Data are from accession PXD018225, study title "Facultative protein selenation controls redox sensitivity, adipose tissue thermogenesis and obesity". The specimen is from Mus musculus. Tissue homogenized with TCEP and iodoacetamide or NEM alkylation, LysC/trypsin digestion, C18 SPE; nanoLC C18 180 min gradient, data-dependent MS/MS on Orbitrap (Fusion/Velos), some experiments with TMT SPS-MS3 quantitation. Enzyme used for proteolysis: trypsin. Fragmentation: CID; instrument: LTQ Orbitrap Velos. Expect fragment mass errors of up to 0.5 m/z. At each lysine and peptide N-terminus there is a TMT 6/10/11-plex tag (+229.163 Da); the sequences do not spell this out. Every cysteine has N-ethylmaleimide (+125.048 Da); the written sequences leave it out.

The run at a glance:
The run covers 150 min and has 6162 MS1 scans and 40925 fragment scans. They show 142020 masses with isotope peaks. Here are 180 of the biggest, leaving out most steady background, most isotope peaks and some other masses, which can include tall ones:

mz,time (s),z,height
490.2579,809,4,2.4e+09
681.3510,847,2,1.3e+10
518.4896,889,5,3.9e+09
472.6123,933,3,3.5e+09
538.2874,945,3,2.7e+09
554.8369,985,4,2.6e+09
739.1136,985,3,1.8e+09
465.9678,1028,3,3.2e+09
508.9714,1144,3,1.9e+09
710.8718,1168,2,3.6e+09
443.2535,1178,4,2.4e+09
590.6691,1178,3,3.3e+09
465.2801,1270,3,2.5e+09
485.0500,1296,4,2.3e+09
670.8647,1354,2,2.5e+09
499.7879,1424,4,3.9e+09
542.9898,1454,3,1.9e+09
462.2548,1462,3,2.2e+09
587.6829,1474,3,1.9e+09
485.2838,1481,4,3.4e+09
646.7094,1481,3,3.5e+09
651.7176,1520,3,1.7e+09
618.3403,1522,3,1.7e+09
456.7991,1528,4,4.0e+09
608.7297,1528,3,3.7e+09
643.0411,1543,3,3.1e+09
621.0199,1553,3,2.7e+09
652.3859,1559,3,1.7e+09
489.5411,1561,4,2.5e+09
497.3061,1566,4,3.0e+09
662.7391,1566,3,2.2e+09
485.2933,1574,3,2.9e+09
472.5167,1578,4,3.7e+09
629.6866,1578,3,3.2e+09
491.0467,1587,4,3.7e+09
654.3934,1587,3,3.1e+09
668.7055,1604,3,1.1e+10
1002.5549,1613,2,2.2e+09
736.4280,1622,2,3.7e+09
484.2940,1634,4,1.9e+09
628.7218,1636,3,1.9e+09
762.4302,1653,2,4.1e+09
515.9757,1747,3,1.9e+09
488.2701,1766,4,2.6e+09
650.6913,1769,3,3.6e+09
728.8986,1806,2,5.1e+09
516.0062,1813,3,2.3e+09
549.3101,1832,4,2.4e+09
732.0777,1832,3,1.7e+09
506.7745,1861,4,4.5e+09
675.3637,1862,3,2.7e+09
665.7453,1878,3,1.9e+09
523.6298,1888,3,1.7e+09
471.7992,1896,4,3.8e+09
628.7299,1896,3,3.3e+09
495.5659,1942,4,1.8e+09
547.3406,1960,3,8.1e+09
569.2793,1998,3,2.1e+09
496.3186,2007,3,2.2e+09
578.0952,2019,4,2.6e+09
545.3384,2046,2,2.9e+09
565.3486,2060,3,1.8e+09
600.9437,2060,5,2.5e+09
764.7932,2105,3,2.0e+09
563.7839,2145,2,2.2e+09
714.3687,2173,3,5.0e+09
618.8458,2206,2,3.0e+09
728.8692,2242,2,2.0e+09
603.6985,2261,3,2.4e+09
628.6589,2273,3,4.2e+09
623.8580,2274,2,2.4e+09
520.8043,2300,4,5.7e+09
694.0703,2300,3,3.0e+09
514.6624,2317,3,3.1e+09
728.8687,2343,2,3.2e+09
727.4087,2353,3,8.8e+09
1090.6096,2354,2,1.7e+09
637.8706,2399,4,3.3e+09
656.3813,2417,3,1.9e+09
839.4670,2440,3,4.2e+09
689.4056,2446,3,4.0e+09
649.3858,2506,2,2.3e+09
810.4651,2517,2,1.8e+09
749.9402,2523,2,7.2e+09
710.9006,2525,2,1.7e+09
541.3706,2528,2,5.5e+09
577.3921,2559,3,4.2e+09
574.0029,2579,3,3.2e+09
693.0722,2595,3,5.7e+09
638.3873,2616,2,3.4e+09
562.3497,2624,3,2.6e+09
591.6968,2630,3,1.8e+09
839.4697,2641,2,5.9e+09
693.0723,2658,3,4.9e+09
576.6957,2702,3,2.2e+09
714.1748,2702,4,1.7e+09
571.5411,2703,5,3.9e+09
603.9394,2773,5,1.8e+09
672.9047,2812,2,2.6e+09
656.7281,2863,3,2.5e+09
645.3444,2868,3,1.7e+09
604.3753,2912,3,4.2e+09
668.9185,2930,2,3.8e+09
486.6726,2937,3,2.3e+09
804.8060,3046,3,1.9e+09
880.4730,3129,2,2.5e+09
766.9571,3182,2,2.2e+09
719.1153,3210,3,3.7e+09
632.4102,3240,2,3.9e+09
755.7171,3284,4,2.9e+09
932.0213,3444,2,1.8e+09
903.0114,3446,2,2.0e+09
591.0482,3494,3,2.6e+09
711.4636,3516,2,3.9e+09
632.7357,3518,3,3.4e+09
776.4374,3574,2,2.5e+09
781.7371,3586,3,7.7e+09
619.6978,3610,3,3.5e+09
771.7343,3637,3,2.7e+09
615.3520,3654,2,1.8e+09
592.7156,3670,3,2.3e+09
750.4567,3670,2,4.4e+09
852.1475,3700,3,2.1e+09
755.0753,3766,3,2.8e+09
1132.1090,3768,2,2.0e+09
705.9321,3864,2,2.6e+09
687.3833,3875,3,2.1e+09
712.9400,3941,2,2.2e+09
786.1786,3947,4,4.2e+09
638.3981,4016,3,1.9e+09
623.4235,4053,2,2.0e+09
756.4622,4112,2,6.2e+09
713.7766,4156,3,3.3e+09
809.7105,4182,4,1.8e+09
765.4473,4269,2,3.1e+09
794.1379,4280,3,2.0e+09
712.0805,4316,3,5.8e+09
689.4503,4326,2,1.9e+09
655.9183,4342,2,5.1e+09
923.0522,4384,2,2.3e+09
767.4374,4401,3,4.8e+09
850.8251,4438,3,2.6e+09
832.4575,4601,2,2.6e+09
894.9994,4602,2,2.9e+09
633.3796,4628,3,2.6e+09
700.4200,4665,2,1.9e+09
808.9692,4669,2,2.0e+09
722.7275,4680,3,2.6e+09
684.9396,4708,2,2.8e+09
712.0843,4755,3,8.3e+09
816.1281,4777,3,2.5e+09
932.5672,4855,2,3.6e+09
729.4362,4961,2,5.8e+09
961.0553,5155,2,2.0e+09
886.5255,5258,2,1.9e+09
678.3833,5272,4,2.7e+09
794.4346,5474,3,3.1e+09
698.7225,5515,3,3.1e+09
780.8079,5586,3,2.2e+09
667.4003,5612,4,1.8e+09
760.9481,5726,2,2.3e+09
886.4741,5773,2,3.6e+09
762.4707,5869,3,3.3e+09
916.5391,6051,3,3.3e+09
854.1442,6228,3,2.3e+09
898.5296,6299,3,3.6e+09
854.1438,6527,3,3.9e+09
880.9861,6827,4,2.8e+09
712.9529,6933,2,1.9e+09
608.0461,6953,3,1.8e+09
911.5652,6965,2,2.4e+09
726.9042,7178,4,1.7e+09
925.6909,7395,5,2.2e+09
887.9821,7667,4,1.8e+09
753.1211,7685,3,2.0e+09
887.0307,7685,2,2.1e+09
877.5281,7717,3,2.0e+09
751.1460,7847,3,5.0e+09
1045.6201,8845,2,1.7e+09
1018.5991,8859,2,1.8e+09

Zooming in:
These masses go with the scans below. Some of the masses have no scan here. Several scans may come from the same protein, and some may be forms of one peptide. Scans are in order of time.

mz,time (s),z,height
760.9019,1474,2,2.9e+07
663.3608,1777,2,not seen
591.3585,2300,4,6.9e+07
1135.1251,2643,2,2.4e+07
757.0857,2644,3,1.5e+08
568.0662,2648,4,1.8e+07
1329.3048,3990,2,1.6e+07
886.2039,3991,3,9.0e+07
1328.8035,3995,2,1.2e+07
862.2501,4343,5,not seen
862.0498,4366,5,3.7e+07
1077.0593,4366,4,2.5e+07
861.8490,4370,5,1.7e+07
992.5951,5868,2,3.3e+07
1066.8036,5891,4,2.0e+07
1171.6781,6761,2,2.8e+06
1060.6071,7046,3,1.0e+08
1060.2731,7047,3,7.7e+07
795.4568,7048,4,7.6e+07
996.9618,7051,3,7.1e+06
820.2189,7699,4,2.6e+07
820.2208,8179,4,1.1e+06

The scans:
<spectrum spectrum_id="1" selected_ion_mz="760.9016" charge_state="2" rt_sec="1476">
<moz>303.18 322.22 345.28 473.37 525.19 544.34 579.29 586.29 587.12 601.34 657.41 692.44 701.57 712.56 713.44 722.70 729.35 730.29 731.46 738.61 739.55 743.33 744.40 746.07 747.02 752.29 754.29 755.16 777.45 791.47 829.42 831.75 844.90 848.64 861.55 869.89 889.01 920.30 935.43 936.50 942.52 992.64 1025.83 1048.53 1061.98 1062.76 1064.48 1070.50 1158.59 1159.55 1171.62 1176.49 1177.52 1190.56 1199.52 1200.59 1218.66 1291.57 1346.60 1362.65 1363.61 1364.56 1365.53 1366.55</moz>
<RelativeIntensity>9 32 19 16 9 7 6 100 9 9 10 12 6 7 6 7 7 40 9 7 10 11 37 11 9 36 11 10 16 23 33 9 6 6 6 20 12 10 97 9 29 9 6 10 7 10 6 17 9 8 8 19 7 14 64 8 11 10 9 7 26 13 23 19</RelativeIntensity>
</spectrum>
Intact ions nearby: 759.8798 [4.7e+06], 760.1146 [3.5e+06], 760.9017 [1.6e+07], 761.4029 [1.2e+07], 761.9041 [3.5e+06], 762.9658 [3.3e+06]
Peptide call: DQQEVIQEFR (99%)
Interpreted peaks: 322.22 = y2, 345.28 = b1, 473.37 = b2, 579.29 = y4, 601.34 = b3, 692.44 = y5, 712.56 = b4-H2O, 730.29 = b4, 731.46 = b4+i, 752.29 = precursor-H2O²⁺, 791.47 = y6, 829.42 = b5, 920.30 = y7, 942.52 = b6, 1048.53 = y8, 1070.50 = b7, 1158.59 = y9-H2O, 1171.62 = a8, 1176.49 = y9, 1177.52 = y9+i, 1199.52 = b8, 1200.59 = b8+i, 1346.60 = b9

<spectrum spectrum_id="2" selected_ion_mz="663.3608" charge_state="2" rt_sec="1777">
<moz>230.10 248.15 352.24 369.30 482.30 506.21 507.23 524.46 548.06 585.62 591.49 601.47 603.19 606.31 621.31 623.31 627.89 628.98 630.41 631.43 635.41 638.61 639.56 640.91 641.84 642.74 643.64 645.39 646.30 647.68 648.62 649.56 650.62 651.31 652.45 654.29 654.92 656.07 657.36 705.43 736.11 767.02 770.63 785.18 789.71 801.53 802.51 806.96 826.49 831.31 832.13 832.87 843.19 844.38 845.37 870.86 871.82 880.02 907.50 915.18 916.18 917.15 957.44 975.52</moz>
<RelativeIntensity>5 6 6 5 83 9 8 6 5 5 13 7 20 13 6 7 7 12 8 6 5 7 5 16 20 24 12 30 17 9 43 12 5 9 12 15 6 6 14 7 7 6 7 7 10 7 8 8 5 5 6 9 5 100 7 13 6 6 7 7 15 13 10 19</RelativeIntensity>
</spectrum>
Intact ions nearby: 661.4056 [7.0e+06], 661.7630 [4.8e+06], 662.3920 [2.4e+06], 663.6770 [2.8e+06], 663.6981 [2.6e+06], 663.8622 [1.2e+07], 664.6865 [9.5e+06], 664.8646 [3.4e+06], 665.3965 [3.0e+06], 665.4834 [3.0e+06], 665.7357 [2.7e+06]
Peptide call: TAVCDIPPR (80%) or something else (20%)
Interpreted peaks: 352.24 = y3-NH3, 369.30 = y3, 482.30 = y4, 654.29 = precursor-H2O²⁺, 826.49 = b5-H2O, 844.38 = b5, 845.37 = b5+i, 907.50 = y7-NH3, 957.44 = b6

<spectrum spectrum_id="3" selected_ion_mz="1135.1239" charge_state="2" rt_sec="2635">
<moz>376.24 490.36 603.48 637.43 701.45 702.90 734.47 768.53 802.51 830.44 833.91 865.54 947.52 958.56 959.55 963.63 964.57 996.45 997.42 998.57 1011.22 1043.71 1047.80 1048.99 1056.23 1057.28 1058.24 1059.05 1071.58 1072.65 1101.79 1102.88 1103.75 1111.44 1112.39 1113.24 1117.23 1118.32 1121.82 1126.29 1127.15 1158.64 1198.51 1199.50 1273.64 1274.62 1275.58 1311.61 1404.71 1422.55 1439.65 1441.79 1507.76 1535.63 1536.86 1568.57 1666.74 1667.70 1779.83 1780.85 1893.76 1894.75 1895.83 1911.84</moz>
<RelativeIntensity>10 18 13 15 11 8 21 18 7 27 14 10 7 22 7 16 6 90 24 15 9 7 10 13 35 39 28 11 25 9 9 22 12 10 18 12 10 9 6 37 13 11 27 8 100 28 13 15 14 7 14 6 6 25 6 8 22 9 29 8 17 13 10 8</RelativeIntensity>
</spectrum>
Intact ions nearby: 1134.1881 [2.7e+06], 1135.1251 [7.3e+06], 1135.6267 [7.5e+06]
Peptide call: NKEQLSDMMMINK (99%)
Interpreted peaks: 376.24 = y1, 490.36 = y2, 603.48 = y3, 637.43 = b7²⁺, 701.45 = b2, 702.90 = b8²⁺, 734.47 = y4, 768.53 = b9²⁺, 802.51 = a3, 830.44 = b3, 833.91 = b10²⁺, 865.54 = y5, 947.52 = b12²⁺, 958.56 = b4, 959.55 = b4+i, 963.63 = y12²⁺, 996.45 = y6, 997.42 = y6+i, 1043.71 = a5, 1071.58 = b5, 1072.65 = b5+i, 1111.44 = y7, 1126.29 = precursor-H2O²⁺, 1158.64 = b6, 1198.51 = y8, 1199.50 = y8+i, 1273.64 = b7, 1274.62 = b7+i, 1311.61 = y9, 1404.71 = b8, 1422.55 = y10-NH3, 1439.65 = y10, 1507.76 = a9, 1535.63 = b9, 1568.57 = y11, 1666.74 = b10, 1667.70 = b10+i, 1779.83 = b11, 1780.85 = b11+i, 1893.76 = b12, 1894.75 = b12+i

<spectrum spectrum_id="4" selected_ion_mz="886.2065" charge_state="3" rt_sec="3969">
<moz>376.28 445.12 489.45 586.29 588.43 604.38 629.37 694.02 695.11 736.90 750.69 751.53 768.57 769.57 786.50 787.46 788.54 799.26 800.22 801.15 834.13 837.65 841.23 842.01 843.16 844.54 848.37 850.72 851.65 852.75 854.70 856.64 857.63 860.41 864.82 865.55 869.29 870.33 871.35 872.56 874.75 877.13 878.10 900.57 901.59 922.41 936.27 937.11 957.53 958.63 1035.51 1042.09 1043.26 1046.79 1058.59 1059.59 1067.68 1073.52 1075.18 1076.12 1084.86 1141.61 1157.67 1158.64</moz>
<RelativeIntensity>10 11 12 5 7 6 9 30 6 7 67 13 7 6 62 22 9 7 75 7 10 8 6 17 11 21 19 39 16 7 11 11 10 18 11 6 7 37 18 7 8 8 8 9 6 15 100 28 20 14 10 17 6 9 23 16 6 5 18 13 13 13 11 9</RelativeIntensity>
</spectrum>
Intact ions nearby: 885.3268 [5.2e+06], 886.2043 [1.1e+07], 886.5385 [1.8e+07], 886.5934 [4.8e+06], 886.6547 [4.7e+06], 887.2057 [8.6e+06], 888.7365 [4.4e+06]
Peptide call: SKVDQIQEIVTGNPTVIK (99%)
Interpreted peaks: 376.28 = y1, 489.45 = y2, 588.43 = y3, 629.37 = b7²⁺, 694.02 = b8²⁺, 750.69 = b9²⁺, 768.57 = y5-H2O, 786.50 = y5, 787.46 = y5+i, 800.22 = b10²⁺, 850.72 = b11²⁺, 900.57 = y6, 901.59 = y6+i, 936.27 = b13²⁺, 957.53 = y7, 958.63 = y7+i, 1035.51 = b15²⁺, 1058.59 = y8, 1059.59 = y8+i, 1084.86 = b16²⁺, 1141.61 = b17²⁺, 1157.67 = y9, 1158.64 = y9+i

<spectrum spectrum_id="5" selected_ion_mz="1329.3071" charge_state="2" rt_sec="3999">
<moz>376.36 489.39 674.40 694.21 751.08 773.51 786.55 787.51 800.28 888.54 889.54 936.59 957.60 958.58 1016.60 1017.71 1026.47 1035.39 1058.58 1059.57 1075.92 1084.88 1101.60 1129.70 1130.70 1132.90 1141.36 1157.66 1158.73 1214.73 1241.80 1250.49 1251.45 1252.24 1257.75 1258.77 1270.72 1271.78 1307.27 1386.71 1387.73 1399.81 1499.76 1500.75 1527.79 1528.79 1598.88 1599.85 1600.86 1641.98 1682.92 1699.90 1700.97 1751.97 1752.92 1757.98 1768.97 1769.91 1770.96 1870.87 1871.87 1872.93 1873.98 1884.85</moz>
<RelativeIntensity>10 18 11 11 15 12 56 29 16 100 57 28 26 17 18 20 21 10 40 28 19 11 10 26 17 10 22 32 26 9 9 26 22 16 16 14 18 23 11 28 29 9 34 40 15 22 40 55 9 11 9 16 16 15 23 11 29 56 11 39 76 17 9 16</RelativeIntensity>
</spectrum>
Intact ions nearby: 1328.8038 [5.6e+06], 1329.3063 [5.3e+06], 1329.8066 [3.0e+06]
Against scan 4, this peptide measures about 1.00 Da heavier. Recurring here: scan 4's b9²⁺, b13²⁺, y1, y2, y5, y7, y8 and y9.
Peptide call: SKVDQIQ(deam)EIVTGNPTVIK (55%) or SKVDQIQEIVTGNPTVIK picked at isotope +1 (30%) or SKVDQ(deam)IQEIVTGNPTVIK (5%)
Interpreted peaks under the best match: 376.36 = y1, 489.39 = y2, 674.40 = b2, 751.08 = b9²⁺, 773.51 = b3, 786.55 = y5, 787.51 = y5+i, 888.54 = b4, 889.54 = b4+i, 936.59 = b13²⁺, 957.60 = y7, 958.58 = y7+i, 1016.60 = b5, 1058.58 = y8, 1059.57 = y8+i, 1101.60 = a6, 1129.70 = b6, 1130.70 = b6+i, 1157.66 = y9, 1158.73 = y9+i, 1241.80 = b7-NH3, 1270.72 = y10, 1387.73 = b8, 1399.81 = y11, 1500.75 = b9, 1528.79 = y12, 1599.85 = b10, 1600.86 = b10+i, 1641.98 = y13, 1682.92 = b11-H2O, 1700.97 = b11, 1751.97 = y14-H2O, 1752.92 = y14-NH3, 1757.98 = b12, 1769.91 = y14, 1770.96 = y14+i, 1871.87 = b13, 1872.93 = b13+i, 1884.85 = y15

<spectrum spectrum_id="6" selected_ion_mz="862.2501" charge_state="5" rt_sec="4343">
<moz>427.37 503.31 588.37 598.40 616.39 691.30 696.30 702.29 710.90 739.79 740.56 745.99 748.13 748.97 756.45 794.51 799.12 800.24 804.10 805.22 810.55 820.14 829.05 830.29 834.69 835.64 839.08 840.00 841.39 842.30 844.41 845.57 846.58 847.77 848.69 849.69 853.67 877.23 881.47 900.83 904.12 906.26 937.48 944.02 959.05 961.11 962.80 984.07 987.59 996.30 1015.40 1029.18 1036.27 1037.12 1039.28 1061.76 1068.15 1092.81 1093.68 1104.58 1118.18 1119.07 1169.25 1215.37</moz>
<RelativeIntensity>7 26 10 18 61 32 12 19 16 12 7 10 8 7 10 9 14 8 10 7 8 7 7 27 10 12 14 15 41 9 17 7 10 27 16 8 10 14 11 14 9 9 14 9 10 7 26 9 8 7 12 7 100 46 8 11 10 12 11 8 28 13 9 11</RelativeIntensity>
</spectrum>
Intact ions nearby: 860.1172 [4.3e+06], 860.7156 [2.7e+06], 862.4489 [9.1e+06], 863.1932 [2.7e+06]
Peptide call: SWVNQMESQTGEASKLPYDVTPEQALSHEEVK picked at isotope +2 (98%)
Interpreted peaks: 503.31 = b2, 691.30 = y16³⁺, 799.12 = y12²⁺, 844.41 = b5, 845.57 = b5+i, 900.83 = y20³⁺, 906.26 = y14²⁺, 962.80 = y22³⁺, 987.59 = y15²⁺, 996.30 = y23³⁺, 1036.27 = y16²⁺, 1061.76 = b15²⁺, 1068.15 = y25³⁺, 1092.81 = y17²⁺, 1104.58 = b7, 1118.18 = b16²⁺

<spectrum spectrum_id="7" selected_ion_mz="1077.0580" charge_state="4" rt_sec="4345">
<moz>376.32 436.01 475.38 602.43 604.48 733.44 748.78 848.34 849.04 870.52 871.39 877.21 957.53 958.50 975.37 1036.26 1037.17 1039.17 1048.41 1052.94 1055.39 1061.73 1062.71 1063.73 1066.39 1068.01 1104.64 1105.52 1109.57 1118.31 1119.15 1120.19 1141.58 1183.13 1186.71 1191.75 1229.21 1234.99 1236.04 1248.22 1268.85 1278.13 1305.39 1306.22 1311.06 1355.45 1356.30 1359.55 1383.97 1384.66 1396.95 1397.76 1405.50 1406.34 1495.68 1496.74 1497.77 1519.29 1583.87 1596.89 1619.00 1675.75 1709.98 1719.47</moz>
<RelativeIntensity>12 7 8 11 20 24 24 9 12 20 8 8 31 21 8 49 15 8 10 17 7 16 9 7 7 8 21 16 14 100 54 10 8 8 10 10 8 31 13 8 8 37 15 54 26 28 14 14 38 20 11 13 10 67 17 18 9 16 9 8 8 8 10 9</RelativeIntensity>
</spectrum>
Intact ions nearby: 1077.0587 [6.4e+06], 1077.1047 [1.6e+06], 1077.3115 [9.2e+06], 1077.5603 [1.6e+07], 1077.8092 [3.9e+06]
Peptide call: SWVNQMESQTGEASKLPYDVTPEQALSHEEVK (99%)
Interpreted peaks: 376.32 = y1, 436.01 = y5²⁺, 475.38 = y2, 602.43 = b3, 604.48 = y3, 733.44 = y4, 870.52 = y5, 871.39 = y5+i, 877.21 = y19³⁺, 957.53 = y6, 975.37 = b6, 1036.26 = y16²⁺, 1039.17 = y24³⁺, 1061.73 = b15²⁺, 1068.01 = y25³⁺, 1104.64 = b7, 1105.52 = b7+i, 1109.57 = b16-NH3²⁺ or b16-H2O²⁺, 1118.31 = b16²⁺, 1141.58 = y8, 1234.99 = b29³⁺ or y29³⁺, 1248.22 = b18²⁺, 1355.45 = b20²⁺, 1396.95 = b21-H2O²⁺, 1495.68 = y11, 1496.74 = y11+i, 1596.89 = y12

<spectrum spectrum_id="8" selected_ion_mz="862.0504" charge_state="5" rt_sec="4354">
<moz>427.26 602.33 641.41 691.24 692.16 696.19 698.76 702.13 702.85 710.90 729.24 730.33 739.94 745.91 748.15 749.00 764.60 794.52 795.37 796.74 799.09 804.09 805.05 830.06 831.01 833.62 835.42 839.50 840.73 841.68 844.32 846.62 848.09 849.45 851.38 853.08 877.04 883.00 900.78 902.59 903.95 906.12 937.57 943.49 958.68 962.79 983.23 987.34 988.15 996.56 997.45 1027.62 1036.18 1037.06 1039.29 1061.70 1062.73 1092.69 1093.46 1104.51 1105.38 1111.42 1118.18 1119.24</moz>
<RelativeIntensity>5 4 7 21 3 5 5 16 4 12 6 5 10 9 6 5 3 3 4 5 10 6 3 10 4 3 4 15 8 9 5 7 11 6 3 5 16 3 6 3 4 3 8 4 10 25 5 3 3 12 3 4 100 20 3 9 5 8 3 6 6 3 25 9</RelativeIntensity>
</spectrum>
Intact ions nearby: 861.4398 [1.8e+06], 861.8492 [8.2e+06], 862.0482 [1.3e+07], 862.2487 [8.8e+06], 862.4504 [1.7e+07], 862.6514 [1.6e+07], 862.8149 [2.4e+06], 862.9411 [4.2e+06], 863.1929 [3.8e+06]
Peptide call: SWVNQMESQTGEASKLPYDVTPEQALSHEEVK picked at isotope +1 (98%)
Interpreted peaks: 602.33 = b3, 691.24 = y16³⁺, 710.90 = b10²⁺, 799.09 = y12²⁺, 839.50 = b13²⁺ or y13-H2O²⁺, 844.32 = b5, 848.09 = y18³⁺, 877.04 = y19³⁺, 962.79 = y22³⁺, 996.56 = y23³⁺, 1036.18 = y16²⁺, 1061.70 = b15²⁺, 1092.69 = y17²⁺, 1104.51 = b7, 1118.18 = b16²⁺

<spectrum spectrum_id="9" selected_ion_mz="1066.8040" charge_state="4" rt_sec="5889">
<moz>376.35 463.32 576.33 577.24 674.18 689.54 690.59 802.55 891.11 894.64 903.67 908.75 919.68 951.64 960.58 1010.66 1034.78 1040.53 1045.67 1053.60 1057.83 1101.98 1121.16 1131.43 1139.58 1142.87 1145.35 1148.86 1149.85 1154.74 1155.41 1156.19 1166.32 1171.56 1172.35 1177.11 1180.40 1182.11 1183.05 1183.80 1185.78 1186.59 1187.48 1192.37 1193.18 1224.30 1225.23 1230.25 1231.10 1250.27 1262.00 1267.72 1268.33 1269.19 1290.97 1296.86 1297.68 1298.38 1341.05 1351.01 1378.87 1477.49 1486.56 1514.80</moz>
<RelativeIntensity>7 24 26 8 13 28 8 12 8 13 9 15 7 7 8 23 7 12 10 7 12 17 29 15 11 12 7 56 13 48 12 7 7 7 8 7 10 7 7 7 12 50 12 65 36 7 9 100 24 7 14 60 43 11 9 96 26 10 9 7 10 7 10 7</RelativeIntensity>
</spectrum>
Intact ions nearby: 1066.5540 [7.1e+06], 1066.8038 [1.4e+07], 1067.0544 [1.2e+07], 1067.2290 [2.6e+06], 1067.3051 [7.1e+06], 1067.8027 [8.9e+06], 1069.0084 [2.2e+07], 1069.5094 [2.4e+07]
Peptide call: KEAESCDCLQGFQLTHSLGGGTGSGMGTLLISK picked at isotope +1 (95%)
Interpreted peaks: 376.35 = y1, 463.32 = y2, 576.33 = y3, 577.24 = y3+i, 674.18 = b7²⁺, 689.54 = y4, 690.59 = y4+i, 802.55 = y5, 903.67 = y6, 908.75 = b10²⁺, 919.68 = b19³⁺, 951.64 = y18²⁺, 960.58 = y7, 1010.66 = b12²⁺, 1101.98 = b26³⁺, 1121.16 = b27³⁺, 1131.43 = b14²⁺, 1148.86 = y9, 1149.85 = y9+i, 1154.74 = b28³⁺, 1192.37 = b29³⁺, 1230.25 = b30³⁺, 1250.27 = b16²⁺, 1267.72 = b31³⁺, 1296.86 = b32³⁺, 1378.87 = b19²⁺, 1477.49 = b22-H2O²⁺, 1486.56 = b22²⁺, 1514.80 = b23²⁺

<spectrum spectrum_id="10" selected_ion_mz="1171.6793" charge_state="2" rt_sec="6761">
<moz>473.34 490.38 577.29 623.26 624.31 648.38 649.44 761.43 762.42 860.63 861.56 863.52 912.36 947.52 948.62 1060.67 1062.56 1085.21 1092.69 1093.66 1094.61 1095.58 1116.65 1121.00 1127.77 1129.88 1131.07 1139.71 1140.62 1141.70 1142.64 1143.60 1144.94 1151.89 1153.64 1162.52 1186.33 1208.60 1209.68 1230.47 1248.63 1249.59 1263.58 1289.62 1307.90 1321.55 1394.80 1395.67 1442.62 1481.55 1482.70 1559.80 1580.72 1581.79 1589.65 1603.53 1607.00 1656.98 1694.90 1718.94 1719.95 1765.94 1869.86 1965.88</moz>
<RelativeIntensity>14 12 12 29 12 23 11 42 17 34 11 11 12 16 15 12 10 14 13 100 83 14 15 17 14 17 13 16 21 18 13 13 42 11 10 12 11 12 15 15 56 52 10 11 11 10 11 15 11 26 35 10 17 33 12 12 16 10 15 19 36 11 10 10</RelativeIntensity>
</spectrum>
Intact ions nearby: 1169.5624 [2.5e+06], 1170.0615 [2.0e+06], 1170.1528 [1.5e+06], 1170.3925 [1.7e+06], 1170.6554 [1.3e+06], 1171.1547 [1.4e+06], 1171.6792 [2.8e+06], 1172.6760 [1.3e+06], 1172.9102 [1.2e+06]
Peptide call: FLSAIVSSVDKIPYGMR picked at isotope +1 (99%)
Interpreted peaks: 490.38 = b2, 577.29 = b3, 623.26 = y5, 624.31 = y5+i, 648.38 = b4, 649.44 = b4+i, 761.43 = b5, 762.42 = b5+i, 860.63 = b6, 861.56 = b6+i, 947.52 = b7, 1093.66 = y7, 1094.61 = y7+i, 1208.60 = y8, 1248.63 = b10, 1249.59 = b10+i, 1394.80 = y10, 1580.72 = y12, 1718.94 = b12

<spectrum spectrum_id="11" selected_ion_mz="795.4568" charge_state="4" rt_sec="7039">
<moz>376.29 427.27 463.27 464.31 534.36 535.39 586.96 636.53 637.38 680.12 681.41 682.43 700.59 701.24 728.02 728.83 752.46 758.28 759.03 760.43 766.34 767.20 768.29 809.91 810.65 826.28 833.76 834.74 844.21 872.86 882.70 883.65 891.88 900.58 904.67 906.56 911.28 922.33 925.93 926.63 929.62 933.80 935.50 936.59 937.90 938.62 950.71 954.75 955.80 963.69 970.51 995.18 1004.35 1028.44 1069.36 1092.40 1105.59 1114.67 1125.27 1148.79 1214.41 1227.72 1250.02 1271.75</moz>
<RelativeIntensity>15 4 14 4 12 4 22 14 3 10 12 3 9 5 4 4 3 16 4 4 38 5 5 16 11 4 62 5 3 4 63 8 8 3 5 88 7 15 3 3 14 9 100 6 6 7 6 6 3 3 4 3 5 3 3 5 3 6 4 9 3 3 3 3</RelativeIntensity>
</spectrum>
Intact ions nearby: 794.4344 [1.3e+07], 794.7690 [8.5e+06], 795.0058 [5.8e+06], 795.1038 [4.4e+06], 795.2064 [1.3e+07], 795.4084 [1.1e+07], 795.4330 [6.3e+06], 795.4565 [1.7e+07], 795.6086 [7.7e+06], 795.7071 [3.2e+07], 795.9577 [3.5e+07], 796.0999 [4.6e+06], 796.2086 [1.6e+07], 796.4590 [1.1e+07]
Peptide call: TWGLQATNAVSPLKEQIMAFASK (90%)
Interpreted peaks: 376.29 = y1, 463.27 = y2, 464.31 = y2+i, 534.36 = y3, 535.39 = y3+i, 586.96 = b9²⁺, 636.53 = b10²⁺, 680.12 = b11²⁺, 681.41 = y4, 682.43 = y4+i, 752.46 = y5, 911.28 = y12²⁺, 963.69 = b14²⁺, 970.51 = b7-NH3, 1148.79 = b17²⁺, 1214.41 = b18²⁺, 1271.75 = b10

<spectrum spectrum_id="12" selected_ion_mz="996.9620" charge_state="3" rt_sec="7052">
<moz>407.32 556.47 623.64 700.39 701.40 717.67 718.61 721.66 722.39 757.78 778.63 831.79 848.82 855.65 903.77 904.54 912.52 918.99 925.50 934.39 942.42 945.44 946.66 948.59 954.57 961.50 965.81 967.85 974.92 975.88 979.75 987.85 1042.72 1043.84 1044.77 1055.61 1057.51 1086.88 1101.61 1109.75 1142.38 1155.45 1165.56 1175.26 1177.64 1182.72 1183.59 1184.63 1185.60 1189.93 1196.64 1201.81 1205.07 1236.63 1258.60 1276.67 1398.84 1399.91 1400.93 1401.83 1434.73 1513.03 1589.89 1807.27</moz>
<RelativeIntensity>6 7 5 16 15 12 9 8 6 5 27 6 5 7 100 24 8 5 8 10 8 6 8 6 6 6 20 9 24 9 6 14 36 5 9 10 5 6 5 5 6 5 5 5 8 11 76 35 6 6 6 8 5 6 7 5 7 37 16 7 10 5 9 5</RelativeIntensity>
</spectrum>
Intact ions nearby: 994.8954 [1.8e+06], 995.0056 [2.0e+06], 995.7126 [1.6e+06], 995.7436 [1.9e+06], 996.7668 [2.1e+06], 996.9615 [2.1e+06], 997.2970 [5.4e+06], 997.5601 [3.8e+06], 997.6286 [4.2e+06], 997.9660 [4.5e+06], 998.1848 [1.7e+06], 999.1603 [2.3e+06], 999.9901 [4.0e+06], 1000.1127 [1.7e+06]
Peptide call: NVLSGQNLQPPVIPLFPVIKK (99%)
Interpreted peaks: 556.47 = b3, 700.39 = b5, 903.77 = y12²⁺, 925.50 = b7-NH3, 942.42 = b7, 967.85 = y13²⁺, 1042.72 = y5, 1043.84 = y5+i, 1055.61 = b8, 1183.59 = b9, 1184.63 = b9+i, 1189.93 = y6, 1399.91 = y8, 1400.93 = y8+i, 1513.03 = y9, 1589.89 = b13

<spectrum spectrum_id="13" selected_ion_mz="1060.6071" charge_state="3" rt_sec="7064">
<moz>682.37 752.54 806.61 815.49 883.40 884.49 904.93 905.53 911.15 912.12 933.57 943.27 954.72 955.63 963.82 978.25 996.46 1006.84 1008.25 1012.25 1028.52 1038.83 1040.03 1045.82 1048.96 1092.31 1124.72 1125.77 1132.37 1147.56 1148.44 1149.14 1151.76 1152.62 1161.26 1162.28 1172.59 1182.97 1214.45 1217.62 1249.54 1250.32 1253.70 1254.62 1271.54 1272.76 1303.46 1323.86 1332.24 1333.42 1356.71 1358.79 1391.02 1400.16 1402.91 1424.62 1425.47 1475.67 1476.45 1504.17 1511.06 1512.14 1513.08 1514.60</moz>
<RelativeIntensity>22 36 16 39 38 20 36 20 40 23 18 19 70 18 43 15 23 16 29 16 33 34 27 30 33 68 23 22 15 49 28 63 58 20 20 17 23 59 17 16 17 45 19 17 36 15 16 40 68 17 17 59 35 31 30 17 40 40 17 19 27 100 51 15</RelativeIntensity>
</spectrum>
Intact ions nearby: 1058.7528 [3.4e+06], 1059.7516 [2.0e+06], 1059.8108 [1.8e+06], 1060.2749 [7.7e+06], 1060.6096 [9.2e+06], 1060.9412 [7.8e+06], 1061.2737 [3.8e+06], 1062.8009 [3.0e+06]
Peptide call: TWGLQATNAVSPLKEQ(deam)IMAFASK (40%) or TWGLQATN(deam)AVSPLKEQIMAFASK (25%) or TWGLQATNAVSPLKEQIMAFASK picked at isotope +1 (25%)
Interpreted peaks under the best match: 752.54 = y5, 806.61 = y10²⁺, 815.49 = b5, 883.40 = y6, 884.49 = y6+i, 963.82 = b14²⁺, 996.46 = y7, 1028.52 = b15²⁺, 1147.56 = y17²⁺, 1149.14 = b17²⁺, 1172.59 = b9, 1182.97 = y18²⁺, 1250.32 = b19²⁺, 1253.70 = b10-H2O, 1271.54 = b10, 1323.86 = b20²⁺, 1332.24 = y21²⁺, 1358.79 = b11, 1402.91 = b22²⁺, 1425.47 = y22²⁺

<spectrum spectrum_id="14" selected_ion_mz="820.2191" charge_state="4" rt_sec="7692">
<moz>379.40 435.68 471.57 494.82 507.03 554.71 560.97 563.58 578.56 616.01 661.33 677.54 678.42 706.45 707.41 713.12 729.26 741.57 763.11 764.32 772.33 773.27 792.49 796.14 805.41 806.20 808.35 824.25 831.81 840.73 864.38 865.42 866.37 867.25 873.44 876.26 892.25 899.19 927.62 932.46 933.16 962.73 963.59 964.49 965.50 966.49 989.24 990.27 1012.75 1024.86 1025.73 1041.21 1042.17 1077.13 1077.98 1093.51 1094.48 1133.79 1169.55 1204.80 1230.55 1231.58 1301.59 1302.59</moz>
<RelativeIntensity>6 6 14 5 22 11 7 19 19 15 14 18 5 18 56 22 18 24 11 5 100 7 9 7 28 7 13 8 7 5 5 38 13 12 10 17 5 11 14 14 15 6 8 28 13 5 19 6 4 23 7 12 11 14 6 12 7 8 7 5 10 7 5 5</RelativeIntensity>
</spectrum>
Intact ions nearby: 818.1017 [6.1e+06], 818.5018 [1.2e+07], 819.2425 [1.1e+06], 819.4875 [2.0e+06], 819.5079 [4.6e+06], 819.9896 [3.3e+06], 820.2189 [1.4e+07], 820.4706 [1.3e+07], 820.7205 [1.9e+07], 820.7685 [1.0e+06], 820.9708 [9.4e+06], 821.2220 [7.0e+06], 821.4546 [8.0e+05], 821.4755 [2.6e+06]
Peptide call: KGLIAAICAGPTALLAHEVGFGCK (99%)
Interpreted peaks: 379.40 = b3²⁺, 471.57 = b5²⁺, 507.03 = b6²⁺, 563.58 = b7²⁺, 616.01 = y8²⁺, 661.33 = y3, 677.54 = b8²⁺, 713.12 = b9²⁺, 741.57 = b10²⁺, 772.33 = b18³⁺, 805.41 = b19³⁺, 808.35 = y4, 840.73 = b12²⁺, 865.42 = y5, 866.37 = y5+i, 876.26 = b13²⁺, 899.19 = y14²⁺, 927.62 = y15²⁺, 932.46 = b14²⁺, 964.49 = y6, 965.50 = y6+i, 989.24 = b15²⁺, 1012.75 = b6, 1024.86 = b16²⁺, 1077.13 = y17²⁺, 1093.51 = y7, 1094.48 = y7+i, 1133.79 = y18²⁺, 1204.80 = y20²⁺, 1230.55 = y8, 1231.58 = y8+i, 1301.59 = y9, 1302.59 = y9+i

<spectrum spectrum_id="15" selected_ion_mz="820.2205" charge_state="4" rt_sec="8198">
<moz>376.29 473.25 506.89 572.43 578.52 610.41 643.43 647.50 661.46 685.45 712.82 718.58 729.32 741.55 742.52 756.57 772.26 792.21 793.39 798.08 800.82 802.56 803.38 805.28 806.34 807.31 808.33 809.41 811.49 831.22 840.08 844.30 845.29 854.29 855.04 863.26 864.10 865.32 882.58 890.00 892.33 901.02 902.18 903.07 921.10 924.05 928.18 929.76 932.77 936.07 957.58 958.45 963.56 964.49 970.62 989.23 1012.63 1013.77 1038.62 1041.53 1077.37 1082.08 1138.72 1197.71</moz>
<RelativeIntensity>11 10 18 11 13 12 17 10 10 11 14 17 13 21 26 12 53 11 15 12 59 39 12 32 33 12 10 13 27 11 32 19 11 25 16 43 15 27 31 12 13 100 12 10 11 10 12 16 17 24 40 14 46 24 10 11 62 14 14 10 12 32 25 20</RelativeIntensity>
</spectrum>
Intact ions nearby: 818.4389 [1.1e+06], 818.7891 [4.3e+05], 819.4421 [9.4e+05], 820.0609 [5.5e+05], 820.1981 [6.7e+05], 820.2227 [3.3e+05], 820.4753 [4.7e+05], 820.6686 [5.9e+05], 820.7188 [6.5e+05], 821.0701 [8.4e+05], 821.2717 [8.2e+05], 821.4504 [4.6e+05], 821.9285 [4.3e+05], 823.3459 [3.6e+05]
Same precursor as scan 14, but 8 min later. Shared peaks include scan 14's b10²⁺, b14²⁺, b15²⁺, b18³⁺, b19³⁺, y3, y5 and y17²⁺.
Peptide call: KGLIAAICAGPTALLAHEVGFGCK (99%)
Interpreted peaks: 376.29 = y1, 506.89 = b6²⁺, 661.46 = y3, 718.58 = y17³⁺, 741.55 = b10²⁺, 772.26 = b18³⁺, 805.28 = b19³⁺, 865.32 = y5, 932.77 = b14²⁺, 989.23 = b15²⁺, 1012.63 = b6, 1013.77 = b6+i, 1077.37 = y17²⁺

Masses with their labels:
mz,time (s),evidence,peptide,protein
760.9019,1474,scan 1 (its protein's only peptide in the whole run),DQQEVIQEFR,Dhx58 (rests on one peptide)
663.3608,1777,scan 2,TAVCDIPPR (uncertain),"Tubb5 (or a close relative), if the peptide is right"
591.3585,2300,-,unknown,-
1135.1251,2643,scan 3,NKEQLSDMMMINK,Iqgap1
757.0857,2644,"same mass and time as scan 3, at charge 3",NKEQLSDMMMINK,Iqgap1
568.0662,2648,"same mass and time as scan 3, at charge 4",NKEQLSDMMMINK,Iqgap1
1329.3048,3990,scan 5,SKVDQIQ(deam)EIVTGNPTVIK (uncertain),Iqgap1
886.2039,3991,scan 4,SKVDQIQEIVTGNPTVIK,Iqgap1
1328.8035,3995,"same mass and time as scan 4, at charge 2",SKVDQIQEIVTGNPTVIK,Iqgap1
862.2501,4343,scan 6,SWVNQMESQTGEASKLPYDVTPEQALSHEEVK picked at isotope +2,Iqgap1
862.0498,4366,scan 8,SWVNQMESQTGEASKLPYDVTPEQALSHEEVK picked at isotope +1,Iqgap1
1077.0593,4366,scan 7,SWVNQMESQTGEASKLPYDVTPEQALSHEEVK,Iqgap1
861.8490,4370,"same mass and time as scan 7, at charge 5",SWVNQMESQTGEASKLPYDVTPEQALSHEEVK,Iqgap1
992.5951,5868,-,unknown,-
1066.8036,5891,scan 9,KEAESCDCLQGFQLTHSLGGGTGSGMGTLLISK picked at isotope +1,Tubb5 (or a close relative)
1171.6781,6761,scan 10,FLSAIVSSVDKIPYGMR picked at isotope +1,Iqgap1
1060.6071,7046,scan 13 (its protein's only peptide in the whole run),TWGLQATNAVSPLKEQ(deam)IMAFASK (uncertain),Coq6 (rests on one peptide)
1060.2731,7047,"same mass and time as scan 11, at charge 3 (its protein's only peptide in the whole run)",TWGLQATNAVSPLKEQIMAFASK,Coq6 (rests on one peptide)
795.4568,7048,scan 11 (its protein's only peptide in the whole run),TWGLQATNAVSPLKEQIMAFASK,Coq6 (rests on one peptide)
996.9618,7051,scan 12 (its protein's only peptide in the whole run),NVLSGQNLQPPVIPLFPVIKK,Rapgef2 (rests on one peptide)
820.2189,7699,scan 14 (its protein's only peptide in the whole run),KGLIAAICAGPTALLAHEVGFGCK,Park7 (rests on one peptide)
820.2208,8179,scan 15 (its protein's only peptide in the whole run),KGLIAAICAGPTALLAHEVGFGCK,Park7 (rests on one peptide)

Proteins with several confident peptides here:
- Scans 3, 4, 5, 6, 7, 8 and 10: 4 peptides of Ras GTPase-activating-like protein IQGAP1 (Iqgap1, Q9JKF1). These scans cover residues 941-953, 1036-1053, 1097-1128 and 1145-1161 of its 1657 residues.